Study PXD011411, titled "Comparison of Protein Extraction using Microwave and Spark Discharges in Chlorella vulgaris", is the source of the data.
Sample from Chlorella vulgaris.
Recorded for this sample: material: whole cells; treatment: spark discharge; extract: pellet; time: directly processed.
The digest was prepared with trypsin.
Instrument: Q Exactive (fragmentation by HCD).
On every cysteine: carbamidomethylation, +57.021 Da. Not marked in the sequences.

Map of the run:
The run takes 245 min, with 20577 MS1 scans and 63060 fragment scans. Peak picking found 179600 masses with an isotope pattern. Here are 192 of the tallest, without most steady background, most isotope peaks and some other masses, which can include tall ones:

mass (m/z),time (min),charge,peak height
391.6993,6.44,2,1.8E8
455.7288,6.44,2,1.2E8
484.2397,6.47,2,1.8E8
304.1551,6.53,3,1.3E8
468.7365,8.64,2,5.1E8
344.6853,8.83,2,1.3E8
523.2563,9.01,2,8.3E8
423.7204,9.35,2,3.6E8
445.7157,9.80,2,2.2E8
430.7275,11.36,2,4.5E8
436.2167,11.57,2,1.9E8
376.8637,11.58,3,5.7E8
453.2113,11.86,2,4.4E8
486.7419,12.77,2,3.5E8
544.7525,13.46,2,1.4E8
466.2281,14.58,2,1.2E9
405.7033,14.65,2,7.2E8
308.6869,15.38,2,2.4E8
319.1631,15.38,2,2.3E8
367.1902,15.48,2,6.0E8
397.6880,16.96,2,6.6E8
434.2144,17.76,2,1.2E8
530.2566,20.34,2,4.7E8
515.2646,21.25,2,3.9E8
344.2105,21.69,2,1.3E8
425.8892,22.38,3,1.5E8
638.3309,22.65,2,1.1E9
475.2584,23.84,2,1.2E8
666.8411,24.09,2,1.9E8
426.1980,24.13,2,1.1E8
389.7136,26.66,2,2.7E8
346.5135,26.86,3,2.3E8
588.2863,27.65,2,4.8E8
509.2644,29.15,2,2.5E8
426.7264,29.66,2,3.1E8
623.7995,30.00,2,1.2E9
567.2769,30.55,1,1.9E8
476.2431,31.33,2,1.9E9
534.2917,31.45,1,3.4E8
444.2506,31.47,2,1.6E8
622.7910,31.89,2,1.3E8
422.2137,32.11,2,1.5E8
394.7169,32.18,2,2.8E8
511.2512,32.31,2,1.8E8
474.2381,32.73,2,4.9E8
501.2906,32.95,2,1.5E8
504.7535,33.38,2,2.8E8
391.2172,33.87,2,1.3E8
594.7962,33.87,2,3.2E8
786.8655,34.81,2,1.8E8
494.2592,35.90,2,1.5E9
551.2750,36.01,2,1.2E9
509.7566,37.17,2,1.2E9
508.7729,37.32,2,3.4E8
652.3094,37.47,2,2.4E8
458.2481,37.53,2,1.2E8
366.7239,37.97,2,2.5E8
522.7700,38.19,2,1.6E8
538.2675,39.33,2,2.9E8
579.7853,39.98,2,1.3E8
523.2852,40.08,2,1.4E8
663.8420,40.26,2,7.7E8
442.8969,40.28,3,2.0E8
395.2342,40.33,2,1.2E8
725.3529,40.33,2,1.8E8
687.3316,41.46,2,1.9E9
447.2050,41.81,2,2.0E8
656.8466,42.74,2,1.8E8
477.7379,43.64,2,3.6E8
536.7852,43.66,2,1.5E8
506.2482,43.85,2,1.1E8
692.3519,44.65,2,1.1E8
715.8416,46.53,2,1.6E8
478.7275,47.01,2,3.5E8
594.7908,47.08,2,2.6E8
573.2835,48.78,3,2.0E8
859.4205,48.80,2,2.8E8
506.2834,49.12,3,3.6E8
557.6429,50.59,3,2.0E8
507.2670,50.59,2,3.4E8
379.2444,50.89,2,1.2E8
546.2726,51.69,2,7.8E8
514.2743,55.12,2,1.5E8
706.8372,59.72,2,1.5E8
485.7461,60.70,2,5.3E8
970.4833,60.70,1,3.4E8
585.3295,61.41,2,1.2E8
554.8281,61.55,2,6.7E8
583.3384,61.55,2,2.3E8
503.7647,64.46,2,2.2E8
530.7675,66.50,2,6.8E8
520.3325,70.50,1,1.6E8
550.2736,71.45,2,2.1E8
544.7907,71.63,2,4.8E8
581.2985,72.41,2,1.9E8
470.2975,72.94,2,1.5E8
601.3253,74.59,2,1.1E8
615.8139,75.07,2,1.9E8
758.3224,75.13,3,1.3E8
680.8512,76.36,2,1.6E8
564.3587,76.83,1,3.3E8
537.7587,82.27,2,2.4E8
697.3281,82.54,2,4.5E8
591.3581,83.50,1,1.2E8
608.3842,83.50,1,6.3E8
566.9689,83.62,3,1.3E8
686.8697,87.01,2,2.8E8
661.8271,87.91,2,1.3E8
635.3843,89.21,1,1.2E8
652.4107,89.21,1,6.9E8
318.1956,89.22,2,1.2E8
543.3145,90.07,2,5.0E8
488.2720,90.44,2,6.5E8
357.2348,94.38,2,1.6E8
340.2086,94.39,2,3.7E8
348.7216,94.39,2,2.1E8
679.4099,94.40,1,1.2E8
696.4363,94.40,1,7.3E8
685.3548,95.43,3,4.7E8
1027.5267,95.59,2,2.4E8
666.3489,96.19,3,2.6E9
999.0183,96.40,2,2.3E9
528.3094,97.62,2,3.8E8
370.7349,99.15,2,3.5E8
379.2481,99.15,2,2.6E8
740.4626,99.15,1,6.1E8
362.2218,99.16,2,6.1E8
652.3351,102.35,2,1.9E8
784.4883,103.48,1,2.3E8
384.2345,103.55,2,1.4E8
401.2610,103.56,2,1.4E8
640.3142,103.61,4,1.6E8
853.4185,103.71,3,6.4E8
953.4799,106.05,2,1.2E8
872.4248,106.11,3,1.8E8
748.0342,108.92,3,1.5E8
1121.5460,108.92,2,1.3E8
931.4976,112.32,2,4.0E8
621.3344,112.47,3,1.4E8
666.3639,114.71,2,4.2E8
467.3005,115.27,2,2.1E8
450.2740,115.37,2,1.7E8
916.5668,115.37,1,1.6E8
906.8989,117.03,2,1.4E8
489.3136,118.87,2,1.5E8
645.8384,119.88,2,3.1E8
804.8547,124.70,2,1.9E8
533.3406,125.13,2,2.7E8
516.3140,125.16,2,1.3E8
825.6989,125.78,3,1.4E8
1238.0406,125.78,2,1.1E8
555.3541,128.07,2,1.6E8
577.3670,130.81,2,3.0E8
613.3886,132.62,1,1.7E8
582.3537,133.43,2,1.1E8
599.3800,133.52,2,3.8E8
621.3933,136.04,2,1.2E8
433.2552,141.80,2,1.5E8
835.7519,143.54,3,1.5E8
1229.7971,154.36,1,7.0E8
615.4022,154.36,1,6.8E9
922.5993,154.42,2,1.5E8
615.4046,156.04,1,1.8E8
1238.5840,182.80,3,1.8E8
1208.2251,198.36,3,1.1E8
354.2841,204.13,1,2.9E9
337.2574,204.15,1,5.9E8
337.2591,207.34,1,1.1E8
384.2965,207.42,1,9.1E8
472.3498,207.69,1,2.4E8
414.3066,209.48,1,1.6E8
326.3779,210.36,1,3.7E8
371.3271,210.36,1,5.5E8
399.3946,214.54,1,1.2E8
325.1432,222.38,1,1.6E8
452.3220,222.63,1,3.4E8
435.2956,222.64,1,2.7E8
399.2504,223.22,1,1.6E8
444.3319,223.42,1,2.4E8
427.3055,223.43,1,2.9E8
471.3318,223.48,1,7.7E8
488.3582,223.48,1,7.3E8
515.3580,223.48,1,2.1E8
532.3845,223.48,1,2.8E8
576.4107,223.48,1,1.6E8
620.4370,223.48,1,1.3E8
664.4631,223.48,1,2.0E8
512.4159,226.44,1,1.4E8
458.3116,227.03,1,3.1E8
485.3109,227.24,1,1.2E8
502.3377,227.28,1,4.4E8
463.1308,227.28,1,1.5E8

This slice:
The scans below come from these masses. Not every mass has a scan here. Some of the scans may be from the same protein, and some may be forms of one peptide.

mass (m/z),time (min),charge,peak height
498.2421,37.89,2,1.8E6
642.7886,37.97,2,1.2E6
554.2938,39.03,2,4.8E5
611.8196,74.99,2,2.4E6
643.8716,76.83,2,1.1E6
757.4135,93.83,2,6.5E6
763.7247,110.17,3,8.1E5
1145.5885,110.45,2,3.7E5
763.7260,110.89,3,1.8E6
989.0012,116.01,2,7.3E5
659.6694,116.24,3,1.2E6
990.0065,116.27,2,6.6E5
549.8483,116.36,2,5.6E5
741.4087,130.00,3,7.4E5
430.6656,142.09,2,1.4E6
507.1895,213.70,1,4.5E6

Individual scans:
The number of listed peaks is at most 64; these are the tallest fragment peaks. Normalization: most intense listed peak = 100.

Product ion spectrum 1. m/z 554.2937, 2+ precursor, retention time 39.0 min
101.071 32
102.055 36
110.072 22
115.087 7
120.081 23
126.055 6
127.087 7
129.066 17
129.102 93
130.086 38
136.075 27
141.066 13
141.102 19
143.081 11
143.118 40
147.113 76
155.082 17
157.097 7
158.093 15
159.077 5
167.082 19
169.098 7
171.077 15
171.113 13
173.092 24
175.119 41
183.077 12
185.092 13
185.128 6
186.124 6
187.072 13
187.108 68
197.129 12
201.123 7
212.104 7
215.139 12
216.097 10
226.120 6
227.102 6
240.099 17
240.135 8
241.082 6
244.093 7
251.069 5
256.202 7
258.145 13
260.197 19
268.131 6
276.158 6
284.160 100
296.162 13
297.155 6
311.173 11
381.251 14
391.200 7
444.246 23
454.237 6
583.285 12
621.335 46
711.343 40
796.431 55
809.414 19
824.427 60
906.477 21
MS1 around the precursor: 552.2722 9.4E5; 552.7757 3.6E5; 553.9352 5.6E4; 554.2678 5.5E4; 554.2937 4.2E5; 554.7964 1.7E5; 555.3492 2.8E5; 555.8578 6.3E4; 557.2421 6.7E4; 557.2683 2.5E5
Marked peaks: 187.108 = y2 +PA; 284.160 = y3 +P; 454.237 = b4; 583.285 = b5 +E; 711.343 = b6 +Q; 824.427 = b7 +L; 169.098 = y2-H2O; 183.077 = b2-H2O; 102.055 = a1; 173.092 = a2; 796.431 = a7; 101.071 = Q immonium
Assignment: EARPEQLPPA [secure]

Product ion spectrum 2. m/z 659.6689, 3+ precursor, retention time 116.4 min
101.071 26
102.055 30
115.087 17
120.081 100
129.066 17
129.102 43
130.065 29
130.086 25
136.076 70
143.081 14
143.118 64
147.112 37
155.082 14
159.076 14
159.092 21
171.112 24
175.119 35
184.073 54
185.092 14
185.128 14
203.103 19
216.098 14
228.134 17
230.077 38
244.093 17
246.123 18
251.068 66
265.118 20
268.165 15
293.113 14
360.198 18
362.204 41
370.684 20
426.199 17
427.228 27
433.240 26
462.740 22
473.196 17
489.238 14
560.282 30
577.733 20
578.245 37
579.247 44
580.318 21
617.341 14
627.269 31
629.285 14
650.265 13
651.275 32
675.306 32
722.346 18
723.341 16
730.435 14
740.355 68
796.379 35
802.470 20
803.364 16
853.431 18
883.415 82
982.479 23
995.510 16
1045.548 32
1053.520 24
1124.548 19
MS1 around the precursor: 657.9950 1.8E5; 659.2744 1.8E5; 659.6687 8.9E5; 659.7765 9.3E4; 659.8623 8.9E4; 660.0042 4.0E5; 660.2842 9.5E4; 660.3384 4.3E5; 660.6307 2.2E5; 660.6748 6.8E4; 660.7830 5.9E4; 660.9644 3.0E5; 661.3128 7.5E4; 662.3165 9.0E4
Marked peaks: 147.112 = y1 +K; 362.204 = y3 +SQ; 433.240 = y4 +A; 580.318 = y5 +F; 796.379 = y7 +SE; 883.415 = y8 +S; 982.479 = y9 +V; 1053.520 = y10 +A; 1124.548 = y11 +A; 473.196 = b4; 627.269 = b6 +PG; 740.355 = b7 +I; 853.431 = b8 +I; 995.510 = b10 +AA; 129.102 = y1-H2O; 130.086 = y1-NH3; 722.346 = b7-H2O; 723.341 = b7-NH3; 101.071 = a1; 268.165 = internal PGI; 102.055 = E immonium; 120.081 = F immonium
Assignment: QTDQPGIIAAVSSEFASQK [secure]

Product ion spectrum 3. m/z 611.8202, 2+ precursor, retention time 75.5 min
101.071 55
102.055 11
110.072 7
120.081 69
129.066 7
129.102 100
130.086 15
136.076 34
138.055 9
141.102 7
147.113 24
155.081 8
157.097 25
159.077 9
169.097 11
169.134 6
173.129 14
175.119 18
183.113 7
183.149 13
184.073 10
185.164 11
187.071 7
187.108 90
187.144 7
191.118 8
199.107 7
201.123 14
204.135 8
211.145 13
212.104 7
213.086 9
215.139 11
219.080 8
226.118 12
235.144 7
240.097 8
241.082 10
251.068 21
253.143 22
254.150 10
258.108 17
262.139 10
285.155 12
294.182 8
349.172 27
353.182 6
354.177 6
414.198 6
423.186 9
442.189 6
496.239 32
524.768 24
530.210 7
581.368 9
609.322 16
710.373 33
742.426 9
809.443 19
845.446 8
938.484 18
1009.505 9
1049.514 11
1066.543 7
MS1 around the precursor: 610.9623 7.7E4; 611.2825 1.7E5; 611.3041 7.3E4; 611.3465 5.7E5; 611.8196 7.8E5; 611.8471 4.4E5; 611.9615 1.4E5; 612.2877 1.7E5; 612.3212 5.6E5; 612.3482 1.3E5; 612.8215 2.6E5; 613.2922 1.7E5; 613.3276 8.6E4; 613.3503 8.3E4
Marked peaks: 147.113 = y1 +K; 262.139 = y2 +D; 349.172 = y3 +S; 496.239 = y4 +F; 609.322 = y5 +L; 710.373 = y6 +T; 809.443 = y7 +V; 938.484 = y8 +E; 1066.543 = y9 +Q; 157.097 = b2 +GV; 285.155 = b3 +Q; 414.198 = b4 +E; 130.086 = y1-NH3; 1049.514 = y9-NH3; 524.768 = y9-H2O++; 129.102 = a2; 173.129 = internal VT-CO; 183.113 = internal VT-H2O; 187.144 = internal TL-CO; 201.123 = internal VT; 215.139 = internal TL; 240.097 = internal QE-H2O; 258.108 = internal QE; 101.071 = Q immonium; 102.055 = E immonium; 120.081 = F immonium
Assignment: GVQEVTLFSDK [secure]

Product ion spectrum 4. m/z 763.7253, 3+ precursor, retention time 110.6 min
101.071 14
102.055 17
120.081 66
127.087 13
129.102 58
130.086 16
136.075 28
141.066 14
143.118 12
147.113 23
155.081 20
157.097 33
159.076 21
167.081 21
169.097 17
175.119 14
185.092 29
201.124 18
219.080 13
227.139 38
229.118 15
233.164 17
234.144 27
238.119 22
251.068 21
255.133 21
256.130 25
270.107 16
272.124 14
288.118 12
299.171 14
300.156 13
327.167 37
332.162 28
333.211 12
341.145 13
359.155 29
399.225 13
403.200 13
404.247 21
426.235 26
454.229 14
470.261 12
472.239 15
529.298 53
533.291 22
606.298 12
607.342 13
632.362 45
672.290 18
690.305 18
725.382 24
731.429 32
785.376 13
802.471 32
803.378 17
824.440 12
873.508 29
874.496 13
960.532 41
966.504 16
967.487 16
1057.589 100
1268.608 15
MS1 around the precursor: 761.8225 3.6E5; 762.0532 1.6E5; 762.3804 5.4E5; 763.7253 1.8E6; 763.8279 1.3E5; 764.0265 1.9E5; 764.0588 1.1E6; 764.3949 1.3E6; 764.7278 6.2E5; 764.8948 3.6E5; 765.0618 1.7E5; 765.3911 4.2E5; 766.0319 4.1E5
Marked peaks: 147.113 = y1 +K; 234.144 = y2 +S; 333.211 = y3 +V; 404.247 = y4 +A; 533.291 = y5 +E; 632.362 = y6 +V; 731.429 = y7 +V; 802.471 = y8 +A; 873.508 = y9 +A; 960.532 = y10 +S; 1057.589 = y11 +P; 529.298 = y11++; 159.076 = b2 +GT; 288.118 = b3 +E; 359.155 = b4 +A; 472.239 = b5 +I; 690.305 = b7 +M[+15.9949]A; 129.102 = y1-H2O; 130.086 = y1-NH3; 141.066 = b2-H2O; 270.107 = b3-H2O; 341.145 = b4-H2O; 454.229 = b5-H2O; 785.376 = b8-H2O; 157.097 = internal GV; 167.081 = internal PS-H2O; 169.097 = internal AP; 185.092 = internal PS; 201.124 = internal VE-CO; 219.080 = internal M[+15.9949]A; 229.118 = internal VE; 238.119 = internal SAP-H2O; 256.130 = internal SAP; 272.124 = internal GVD; 300.156 = internal VEA; 327.167 = internal APSA; 332.162 = internal AIM[+15.9949]; 399.225 = internal AVVE; 403.200 = internal AIM[+15.9949]A; 426.235 = internal PSAAV; 102.055 = E immonium
Assignment: GTEAIM[+15.9949]AIGVDSAPSAAVVEAVSK [secure]

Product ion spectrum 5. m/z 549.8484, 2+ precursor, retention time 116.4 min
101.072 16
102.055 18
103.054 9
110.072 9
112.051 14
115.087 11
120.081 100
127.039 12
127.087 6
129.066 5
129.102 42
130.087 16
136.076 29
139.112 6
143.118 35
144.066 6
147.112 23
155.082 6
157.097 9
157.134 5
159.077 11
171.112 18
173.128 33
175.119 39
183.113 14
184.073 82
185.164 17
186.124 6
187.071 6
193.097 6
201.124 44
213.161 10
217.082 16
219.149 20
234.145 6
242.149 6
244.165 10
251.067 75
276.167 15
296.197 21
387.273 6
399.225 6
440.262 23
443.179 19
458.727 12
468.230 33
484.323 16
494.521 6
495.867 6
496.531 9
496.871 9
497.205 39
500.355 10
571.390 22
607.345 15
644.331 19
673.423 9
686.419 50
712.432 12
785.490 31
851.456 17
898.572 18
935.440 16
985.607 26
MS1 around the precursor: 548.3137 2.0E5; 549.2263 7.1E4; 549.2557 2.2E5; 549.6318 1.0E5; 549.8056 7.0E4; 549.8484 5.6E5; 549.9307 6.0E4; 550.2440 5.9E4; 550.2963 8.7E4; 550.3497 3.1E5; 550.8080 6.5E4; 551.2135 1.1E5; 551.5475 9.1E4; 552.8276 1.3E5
Marked peaks: 175.119 = y1 +R; 387.273 = y3 +VI; 500.355 = y4 +I; 571.390 = y5 +A; 686.419 = y6 +D; 785.490 = y7 +V; 898.572 = y8 +L; 985.607 = y9 +S; 201.124 = b2 +IS; 712.432 = b7; 183.113 = b2-H2O; 296.197 = b3-H2O; 173.128 = a2; 399.225 = internal LVDA
Assignment: ISLVDAIVIR [secure]

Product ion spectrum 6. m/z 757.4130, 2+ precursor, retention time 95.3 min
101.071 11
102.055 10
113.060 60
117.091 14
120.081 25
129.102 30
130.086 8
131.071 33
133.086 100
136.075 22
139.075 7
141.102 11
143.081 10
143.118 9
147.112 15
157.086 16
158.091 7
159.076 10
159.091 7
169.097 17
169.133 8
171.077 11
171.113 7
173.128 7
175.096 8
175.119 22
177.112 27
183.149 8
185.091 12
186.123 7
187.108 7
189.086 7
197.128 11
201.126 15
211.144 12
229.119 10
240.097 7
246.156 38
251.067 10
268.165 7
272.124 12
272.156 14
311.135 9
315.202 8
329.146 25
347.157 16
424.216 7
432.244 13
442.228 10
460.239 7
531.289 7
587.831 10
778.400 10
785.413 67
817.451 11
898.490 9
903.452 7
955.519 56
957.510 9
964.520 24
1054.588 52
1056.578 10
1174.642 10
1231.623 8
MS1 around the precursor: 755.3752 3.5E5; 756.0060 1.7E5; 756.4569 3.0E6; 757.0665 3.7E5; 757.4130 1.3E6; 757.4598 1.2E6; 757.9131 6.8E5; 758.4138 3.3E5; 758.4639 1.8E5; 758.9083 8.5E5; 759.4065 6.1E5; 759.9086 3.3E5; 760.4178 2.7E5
Marked peaks: 175.119 = y1 +R; 246.156 = y2 +A; 785.413 = y7; 898.490 = y8 +L; 955.519 = y9 +G; 1054.588 = y10 +V; 189.086 = b2 +ST; 347.157 = b4 +TG; 460.239 = b5 +I; 158.091 = y1-NH3; 171.077 = b2-H2O; 272.124 = b3-H2O; 329.146 = b4-H2O; 442.228 = b5-H2O; 432.244 = a5; 268.165 = internal GLP; 102.055 = E immonium
Assignment: STTGIVGLPVVEDAR [secure]

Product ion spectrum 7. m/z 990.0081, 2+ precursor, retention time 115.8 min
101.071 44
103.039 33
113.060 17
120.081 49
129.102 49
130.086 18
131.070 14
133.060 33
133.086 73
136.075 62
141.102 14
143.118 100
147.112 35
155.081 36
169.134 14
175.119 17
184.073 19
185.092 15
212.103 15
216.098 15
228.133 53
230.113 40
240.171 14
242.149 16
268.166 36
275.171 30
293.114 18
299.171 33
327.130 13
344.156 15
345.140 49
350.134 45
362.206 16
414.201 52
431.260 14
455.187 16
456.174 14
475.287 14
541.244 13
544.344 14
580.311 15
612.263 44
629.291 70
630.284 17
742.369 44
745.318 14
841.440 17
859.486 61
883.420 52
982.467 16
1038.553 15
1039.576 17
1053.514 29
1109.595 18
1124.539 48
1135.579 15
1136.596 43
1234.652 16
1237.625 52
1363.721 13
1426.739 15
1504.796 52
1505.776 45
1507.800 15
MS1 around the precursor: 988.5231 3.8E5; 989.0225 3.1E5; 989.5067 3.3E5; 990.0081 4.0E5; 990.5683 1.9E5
Marked peaks: 147.112 = y1 +K; 275.171 = y2 +Q; 362.206 = y3 +S; 580.311 = y5 +FA; 883.420 = y8 +SSE; 982.467 = y9 +V; 1053.514 = y10 +A; 1124.539 = y11 +A; 1237.625 = y12 +I; 1504.796 = y15 +PGI; 230.113 = b2 +QT; 345.140 = b3 +D; 129.102 = y1-H2O; 130.086 = y1-NH3; 212.103 = b2-H2O; 327.130 = b3-H2O; 455.187 = b4-H2O; 456.174 = b4-NH3; 101.071 = a1; 242.149 = internal AAV; 268.166 = internal PGI; 120.081 = F immonium
Assignment: QTDQPGIIAAVSSEFASQK picked at isotope +2 [secure]

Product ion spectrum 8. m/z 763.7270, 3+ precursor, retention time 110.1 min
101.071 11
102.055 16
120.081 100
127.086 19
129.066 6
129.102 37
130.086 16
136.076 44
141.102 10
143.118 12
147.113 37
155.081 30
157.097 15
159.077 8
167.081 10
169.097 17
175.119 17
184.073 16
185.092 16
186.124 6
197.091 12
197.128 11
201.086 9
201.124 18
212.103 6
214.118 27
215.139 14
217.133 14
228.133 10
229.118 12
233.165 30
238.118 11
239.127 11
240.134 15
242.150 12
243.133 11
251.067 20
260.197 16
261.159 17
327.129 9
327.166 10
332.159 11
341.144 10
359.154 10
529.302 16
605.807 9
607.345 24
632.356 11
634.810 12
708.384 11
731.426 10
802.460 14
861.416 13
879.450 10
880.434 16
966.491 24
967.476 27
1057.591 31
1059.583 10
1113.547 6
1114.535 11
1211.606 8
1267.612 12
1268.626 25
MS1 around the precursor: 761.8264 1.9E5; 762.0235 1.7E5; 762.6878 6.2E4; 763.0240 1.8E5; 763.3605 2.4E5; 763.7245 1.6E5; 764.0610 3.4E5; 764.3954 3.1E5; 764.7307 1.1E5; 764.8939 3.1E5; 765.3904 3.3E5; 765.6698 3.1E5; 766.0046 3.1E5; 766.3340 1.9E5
The same precursor as scan 4. Recurring here: scan 4's b2, b4, y1, y6, y7, y8, y11 and y11++.
Marked peaks: 147.113 = y1 +K; 632.356 = y6; 731.426 = y7 +V; 802.460 = y8 +A; 1057.591 = y11 +PSA; 529.302 = y11++; 159.077 = b2 +GT; 359.154 = b4 +EA; 129.102 = y1-H2O; 130.086 = y1-NH3; 341.144 = b4-H2O; 102.055 = E immonium
Assignment: GTEAIM[+15.9949]AIGVDSAPSAAVVEAVSK [probable]

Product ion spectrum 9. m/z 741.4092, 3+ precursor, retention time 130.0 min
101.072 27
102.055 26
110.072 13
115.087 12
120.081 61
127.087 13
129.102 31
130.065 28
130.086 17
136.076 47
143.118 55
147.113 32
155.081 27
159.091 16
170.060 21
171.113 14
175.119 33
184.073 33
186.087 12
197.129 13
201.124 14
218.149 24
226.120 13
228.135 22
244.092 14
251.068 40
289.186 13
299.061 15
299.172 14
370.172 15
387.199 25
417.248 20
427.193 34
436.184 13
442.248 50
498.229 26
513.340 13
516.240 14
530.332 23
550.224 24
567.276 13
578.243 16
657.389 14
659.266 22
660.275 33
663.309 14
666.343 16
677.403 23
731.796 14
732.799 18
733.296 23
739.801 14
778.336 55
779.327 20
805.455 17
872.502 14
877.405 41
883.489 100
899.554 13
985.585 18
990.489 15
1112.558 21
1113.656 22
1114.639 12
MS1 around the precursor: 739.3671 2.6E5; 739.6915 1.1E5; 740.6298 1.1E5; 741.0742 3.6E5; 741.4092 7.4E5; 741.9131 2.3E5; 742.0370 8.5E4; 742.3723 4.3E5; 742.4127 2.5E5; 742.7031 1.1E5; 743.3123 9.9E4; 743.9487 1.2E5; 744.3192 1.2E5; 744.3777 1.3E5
Marked peaks: 147.113 = y1 +K; 218.149 = y2 +A; 513.340 = y5 +PVV; 657.389 = y7 +GS; 883.489 = y9 +PE; 442.248 = y9++; 1112.558 = b11; 129.102 = y1-H2O; 130.086 = y1-NH3; 201.124 = y2-NH3; 101.072 = Q immonium; 102.055 = E immonium
Assignment: ALGNTVEELQGLIPEGSPVVAK picked at isotope +1 [probable]

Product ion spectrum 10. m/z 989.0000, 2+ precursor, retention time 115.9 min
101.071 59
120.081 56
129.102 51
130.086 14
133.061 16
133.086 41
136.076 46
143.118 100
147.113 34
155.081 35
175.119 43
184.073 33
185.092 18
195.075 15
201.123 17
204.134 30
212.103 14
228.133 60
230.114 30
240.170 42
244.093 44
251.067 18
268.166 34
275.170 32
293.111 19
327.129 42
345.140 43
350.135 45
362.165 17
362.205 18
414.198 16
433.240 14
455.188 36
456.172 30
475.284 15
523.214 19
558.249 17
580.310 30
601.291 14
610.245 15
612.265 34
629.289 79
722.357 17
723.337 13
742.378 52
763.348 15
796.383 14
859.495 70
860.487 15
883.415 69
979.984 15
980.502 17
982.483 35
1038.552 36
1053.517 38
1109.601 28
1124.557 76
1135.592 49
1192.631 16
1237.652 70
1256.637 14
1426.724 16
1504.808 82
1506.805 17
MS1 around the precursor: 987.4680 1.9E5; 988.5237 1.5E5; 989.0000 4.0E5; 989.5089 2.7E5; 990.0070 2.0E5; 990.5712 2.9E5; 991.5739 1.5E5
Same neutral mass as scan 2, in a different charge state. The peaks in common include scan 2's y3, y4, y5, y7, y8, y9, y10 and y11.
Marked peaks: 147.113 = y1 +K; 275.170 = y2 +Q; 362.205 = y3 +S; 433.240 = y4 +A; 580.310 = y5 +F; 796.383 = y7 +SE; 883.415 = y8 +S; 982.483 = y9 +V; 1053.517 = y10 +A; 1124.557 = y11 +A; 1237.652 = y12 +I; 1504.808 = y15 +PGI; 230.114 = b2 +QT; 345.140 = b3 +D; 129.102 = y1-H2O; 130.086 = y1-NH3; 212.103 = b2-H2O; 327.129 = b3-H2O; 455.188 = b4-H2O; 456.172 = b4-NH3; 610.245 = b6-NH3; 723.337 = b7-NH3; 101.071 = a1; 155.081 = internal PG; 244.093 = internal DQ; 268.166 = internal PGI; 120.081 = F immonium
Assignment: QTDQPGIIAAVSSEFASQK [secure]

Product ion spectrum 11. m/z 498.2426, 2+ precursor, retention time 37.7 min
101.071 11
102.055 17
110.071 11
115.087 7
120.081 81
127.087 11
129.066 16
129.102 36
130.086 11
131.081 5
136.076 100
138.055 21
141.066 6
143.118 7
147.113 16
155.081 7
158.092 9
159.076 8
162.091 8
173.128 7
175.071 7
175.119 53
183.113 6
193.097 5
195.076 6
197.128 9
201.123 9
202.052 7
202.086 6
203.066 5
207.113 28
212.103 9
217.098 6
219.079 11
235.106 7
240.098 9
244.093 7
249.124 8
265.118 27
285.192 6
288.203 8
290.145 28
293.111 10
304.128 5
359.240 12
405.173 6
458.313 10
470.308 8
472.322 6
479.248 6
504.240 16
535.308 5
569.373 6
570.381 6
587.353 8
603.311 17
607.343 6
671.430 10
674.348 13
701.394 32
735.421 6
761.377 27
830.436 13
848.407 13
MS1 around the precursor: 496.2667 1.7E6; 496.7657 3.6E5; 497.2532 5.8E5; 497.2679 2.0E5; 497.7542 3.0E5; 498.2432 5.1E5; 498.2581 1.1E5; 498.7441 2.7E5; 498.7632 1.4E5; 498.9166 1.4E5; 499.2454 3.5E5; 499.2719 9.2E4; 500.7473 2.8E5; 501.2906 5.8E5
Marked peaks: 175.119 = y1 +R; 290.145 = y2 +D; 405.173 = y3 +D; 504.240 = y4 +V; 603.311 = y5 +V; 674.348 = y6 +A; 761.377 = y7 +S; 848.407 = y8 +S; 235.106 = b2 +FS; 158.092 = y1-NH3; 217.098 = b2-H2O; 304.128 = b3-H2O; 207.113 = a2; 120.081 = F immonium
Assignment: FSSAVVDDR [secure]
Apparently also in the isolation window: YENEVALR (2+), giving 288.203 = y2; 293.111 = b2; 359.240 = y3; 587.353 = y5; 701.394 = y6; 830.436 = y7

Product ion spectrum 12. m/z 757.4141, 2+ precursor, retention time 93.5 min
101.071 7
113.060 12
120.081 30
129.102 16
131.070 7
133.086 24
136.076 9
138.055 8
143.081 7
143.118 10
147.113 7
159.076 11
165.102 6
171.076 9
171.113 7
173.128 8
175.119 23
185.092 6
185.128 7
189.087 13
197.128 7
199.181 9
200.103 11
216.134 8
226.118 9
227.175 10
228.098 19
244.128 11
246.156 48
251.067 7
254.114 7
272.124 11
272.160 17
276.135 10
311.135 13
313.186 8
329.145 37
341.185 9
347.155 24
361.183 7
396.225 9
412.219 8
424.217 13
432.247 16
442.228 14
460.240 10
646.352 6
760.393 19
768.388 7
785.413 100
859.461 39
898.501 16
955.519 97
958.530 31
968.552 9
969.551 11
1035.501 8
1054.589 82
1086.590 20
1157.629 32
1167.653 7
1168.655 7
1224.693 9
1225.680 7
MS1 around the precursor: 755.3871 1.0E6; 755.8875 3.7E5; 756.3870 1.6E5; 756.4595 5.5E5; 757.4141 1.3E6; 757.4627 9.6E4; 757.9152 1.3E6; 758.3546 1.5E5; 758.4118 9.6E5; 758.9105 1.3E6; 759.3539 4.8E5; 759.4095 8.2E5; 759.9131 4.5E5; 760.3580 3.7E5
The same precursor as scan 6, but 2 min earlier. The peaks in common include that scan's b4, b5, y1, y2, y7, y8, y9 and y10.
Marked peaks: 175.119 = y1 +R; 246.156 = y2 +A; 361.183 = y3 +D; 785.413 = y7; 898.501 = y8 +L; 955.519 = y9 +G; 1054.589 = y10 +V; 1224.693 = y12 +GI; 189.087 = b2 +ST; 347.155 = b4 +TG; 460.240 = b5 +I; 768.388 = y7-NH3; 171.076 = b2-H2O; 272.124 = b3-H2O; 329.145 = b4-H2O; 442.228 = b5-H2O; 432.247 = a5; 143.118 = internal GI-CO; 159.076 = internal TG; 171.113 = internal GI; 197.128 = internal PV; 272.160 = internal TGI
Assignment: STTGIVGLPVVEDAR [secure]

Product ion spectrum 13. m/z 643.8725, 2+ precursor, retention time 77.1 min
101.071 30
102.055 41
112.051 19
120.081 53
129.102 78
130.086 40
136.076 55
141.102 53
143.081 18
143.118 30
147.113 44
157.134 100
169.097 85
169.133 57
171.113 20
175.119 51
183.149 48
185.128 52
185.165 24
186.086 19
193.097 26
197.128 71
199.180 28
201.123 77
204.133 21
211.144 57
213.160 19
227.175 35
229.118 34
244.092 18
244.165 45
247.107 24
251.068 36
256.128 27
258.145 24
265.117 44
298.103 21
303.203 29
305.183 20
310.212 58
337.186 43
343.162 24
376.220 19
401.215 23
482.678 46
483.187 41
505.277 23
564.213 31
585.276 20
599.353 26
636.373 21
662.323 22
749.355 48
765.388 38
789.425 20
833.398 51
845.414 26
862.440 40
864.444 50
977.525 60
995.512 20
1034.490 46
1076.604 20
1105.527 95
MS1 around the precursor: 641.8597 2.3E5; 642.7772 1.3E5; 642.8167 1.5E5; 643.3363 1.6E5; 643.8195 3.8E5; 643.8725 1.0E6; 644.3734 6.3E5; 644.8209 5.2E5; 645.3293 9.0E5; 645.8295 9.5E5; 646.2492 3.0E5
Marked peaks: 147.113 = y1 +K; 244.165 = y2 +P; 864.444 = y7; 977.525 = y8 +I; 1076.604 = y9 +V; 211.144 = b2 +LP; 310.212 = b3 +V; 129.102 = y1-H2O; 130.086 = y1-NH3; 183.149 = a2; 101.071 = Q immonium; 102.055 = E immonium; 136.076 = Y immonium
Assignment: LPVIVTEQYPK [probable]

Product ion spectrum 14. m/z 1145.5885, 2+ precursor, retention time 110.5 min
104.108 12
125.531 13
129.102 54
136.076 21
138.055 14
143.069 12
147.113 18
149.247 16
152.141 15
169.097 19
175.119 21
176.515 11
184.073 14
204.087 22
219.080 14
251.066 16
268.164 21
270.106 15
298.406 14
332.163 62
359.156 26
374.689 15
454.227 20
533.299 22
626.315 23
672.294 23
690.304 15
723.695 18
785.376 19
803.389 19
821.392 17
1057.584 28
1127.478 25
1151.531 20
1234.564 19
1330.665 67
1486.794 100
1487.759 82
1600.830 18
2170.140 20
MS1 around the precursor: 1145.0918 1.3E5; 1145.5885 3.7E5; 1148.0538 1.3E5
Marked peaks: 147.113 = y1 +K; 533.299 = y5; 1057.584 = y11; 1330.665 = y14 +DSA; 1486.794 = y16 +GV; 359.156 = b4; 690.304 = b7 +IM[+15.9949]A; 803.389 = b8 +I; 129.102 = y1-H2O; 270.106 = b3-H2O; 454.227 = b5-H2O; 626.315 = b7-CH4SO; 672.294 = b7-H2O; 785.376 = b8-H2O; 332.163 = internal AIM[+15.9949]
Assignment: GTEAIM[+15.9949]AIGVDSAPSAAVVEAVSK picked at isotope +1 [probable]

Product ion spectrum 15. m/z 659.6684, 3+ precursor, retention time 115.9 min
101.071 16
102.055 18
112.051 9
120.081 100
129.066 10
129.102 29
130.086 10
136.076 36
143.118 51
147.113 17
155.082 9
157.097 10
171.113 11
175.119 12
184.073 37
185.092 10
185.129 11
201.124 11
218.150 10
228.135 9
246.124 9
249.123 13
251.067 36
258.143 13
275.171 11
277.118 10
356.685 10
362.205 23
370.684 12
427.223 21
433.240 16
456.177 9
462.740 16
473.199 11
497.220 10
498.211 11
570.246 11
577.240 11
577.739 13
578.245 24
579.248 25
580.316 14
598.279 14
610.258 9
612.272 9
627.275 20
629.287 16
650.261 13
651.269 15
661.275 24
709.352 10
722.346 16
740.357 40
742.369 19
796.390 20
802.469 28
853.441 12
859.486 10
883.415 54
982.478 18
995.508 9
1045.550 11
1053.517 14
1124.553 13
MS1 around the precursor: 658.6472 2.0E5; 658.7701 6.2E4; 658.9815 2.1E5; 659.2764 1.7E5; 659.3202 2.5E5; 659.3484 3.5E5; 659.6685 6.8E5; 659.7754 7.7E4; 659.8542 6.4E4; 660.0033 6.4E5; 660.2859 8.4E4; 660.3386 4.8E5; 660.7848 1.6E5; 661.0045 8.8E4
The same precursor as scan 2. The peaks in common include scan 2's y3, y4, y5, y7, y8, y9, y10 and y11.
Marked peaks: 147.113 = y1 +K; 275.171 = y2 +Q; 362.205 = y3 +S; 433.240 = y4 +A; 580.316 = y5 +F; 709.352 = y6 +E; 796.390 = y7 +S; 883.415 = y8 +S; 982.478 = y9 +V; 1053.517 = y10 +A; 1124.553 = y11 +A; 473.199 = b4; 570.246 = b5 +P; 627.275 = b6 +G; 740.357 = b7 +I; 853.441 = b8 +I; 995.508 = b10 +AA; 129.102 = y1-H2O; 130.086 = y1-NH3; 258.143 = y2-NH3; 456.177 = b4-NH3; 610.258 = b6-NH3; 722.346 = b7-H2O; 101.071 = a1; 143.118 = internal GI-CO; 155.082 = internal PG; 171.113 = internal GI; 185.129 = internal IA; 249.123 = internal EF-CO; 277.118 = internal EF; 102.055 = E immonium; 120.081 = F immonium
Assignment: QTDQPGIIAAVSSEFASQK [secure]

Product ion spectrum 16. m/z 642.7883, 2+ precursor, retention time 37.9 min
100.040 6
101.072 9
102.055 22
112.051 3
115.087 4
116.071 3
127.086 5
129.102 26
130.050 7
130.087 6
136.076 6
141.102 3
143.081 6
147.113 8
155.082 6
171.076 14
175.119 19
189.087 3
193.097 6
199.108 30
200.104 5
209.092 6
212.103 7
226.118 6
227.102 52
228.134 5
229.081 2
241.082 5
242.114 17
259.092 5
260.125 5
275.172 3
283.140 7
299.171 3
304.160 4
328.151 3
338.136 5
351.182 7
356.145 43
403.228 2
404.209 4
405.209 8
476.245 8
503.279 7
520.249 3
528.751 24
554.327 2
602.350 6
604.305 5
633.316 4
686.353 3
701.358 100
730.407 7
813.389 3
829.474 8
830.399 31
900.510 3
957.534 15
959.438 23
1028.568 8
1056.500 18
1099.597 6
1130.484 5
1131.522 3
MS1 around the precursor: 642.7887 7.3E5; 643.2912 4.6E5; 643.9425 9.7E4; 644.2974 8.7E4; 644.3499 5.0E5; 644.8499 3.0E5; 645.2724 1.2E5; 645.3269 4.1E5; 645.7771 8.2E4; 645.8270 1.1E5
Marked peaks: 175.119 = y1 +R; 304.160 = y2 +E; 405.209 = y3 +T; 476.245 = y4 +A; 604.305 = y5 +Q; 701.358 = y6 +P; 351.182 = y6++; 830.399 = y7 +E; 959.438 = y8 +E; 1056.500 = y9 +P; 528.751 = y9++; 100.040 = b1 +[+42.0106]-G; 229.081 = b2 +E; 338.136 = internal EPE-H2O; 356.145 = internal EPE; 101.072 = Q immonium; 102.055 = E immonium
Assignment: [+42.0106]-GEPEEPQATER [secure]

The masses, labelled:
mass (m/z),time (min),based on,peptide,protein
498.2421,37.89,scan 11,FSSAVVDDR,D-3-phosphoglycerate dehydrogenase (A0A9D4YW19)
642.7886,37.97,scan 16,[+42.0106]-GEPEEPQATER,Uncharacterized protein (A0A9D4TXR8)
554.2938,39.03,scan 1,EARPEQLPPA,Isochorismatase-like domain-containing protein (A0A9D4YWV9)
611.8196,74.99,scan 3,GVQEVTLFSDK,D-3-phosphoglycerate dehydrogenase (A0A9D4YW19)
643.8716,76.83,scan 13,LPVIVTEQYPK,Isochorismatase-like domain-containing protein (A0A9D4YWV9)
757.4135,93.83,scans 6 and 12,STTGIVGLPVVEDAR,Uncharacterized protein (A0A9D4YTR0)
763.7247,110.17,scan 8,GTEAIM[+15.9949]AIGVDSAPSAAVVEAVSK,D-3-phosphoglycerate dehydrogenase (A0A9D4YW19)
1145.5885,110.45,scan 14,GTEAIM[+15.9949]AIGVDSAPSAAVVEAVSK picked at isotope +1,D-3-phosphoglycerate dehydrogenase (A0A9D4YW19)
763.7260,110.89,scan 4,GTEAIM[+15.9949]AIGVDSAPSAAVVEAVSK,D-3-phosphoglycerate dehydrogenase (A0A9D4YW19)
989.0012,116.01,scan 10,QTDQPGIIAAVSSEFASQK,D-3-phosphoglycerate dehydrogenase (A0A9D4YW19)
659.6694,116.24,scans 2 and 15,QTDQPGIIAAVSSEFASQK,D-3-phosphoglycerate dehydrogenase (A0A9D4YW19)
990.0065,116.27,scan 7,QTDQPGIIAAVSSEFASQK picked at isotope +2,D-3-phosphoglycerate dehydrogenase (A0A9D4YW19)
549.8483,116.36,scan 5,ISLVDAIVIR,D-3-phosphoglycerate dehydrogenase (A0A9D4YW19)
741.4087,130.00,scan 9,ALGNTVEELQGLIPEGSPVVAK picked at isotope +1,Isochorismatase-like domain-containing protein (A0A9D4YWV9)
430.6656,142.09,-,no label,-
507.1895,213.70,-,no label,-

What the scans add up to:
- Scans 1, 9 and 13: 3 peptides of Isochorismatase-like domain-containing protein (D9Q98_005063, A0A9D4YWV9). These scans cover residues 87-119 and 224-233 of its 233 residues.
- Scans 2, 3, 4, 5, 7, 8, 10, 11, 14 and 15: 5 peptides of D-3-phosphoglycerate dehydrogenase (D9Q98_005375, A0A9D4YW19). These scans cover residues 110-119, 499-507, 542-560, 574-597 and 600-610 of its 613 residues.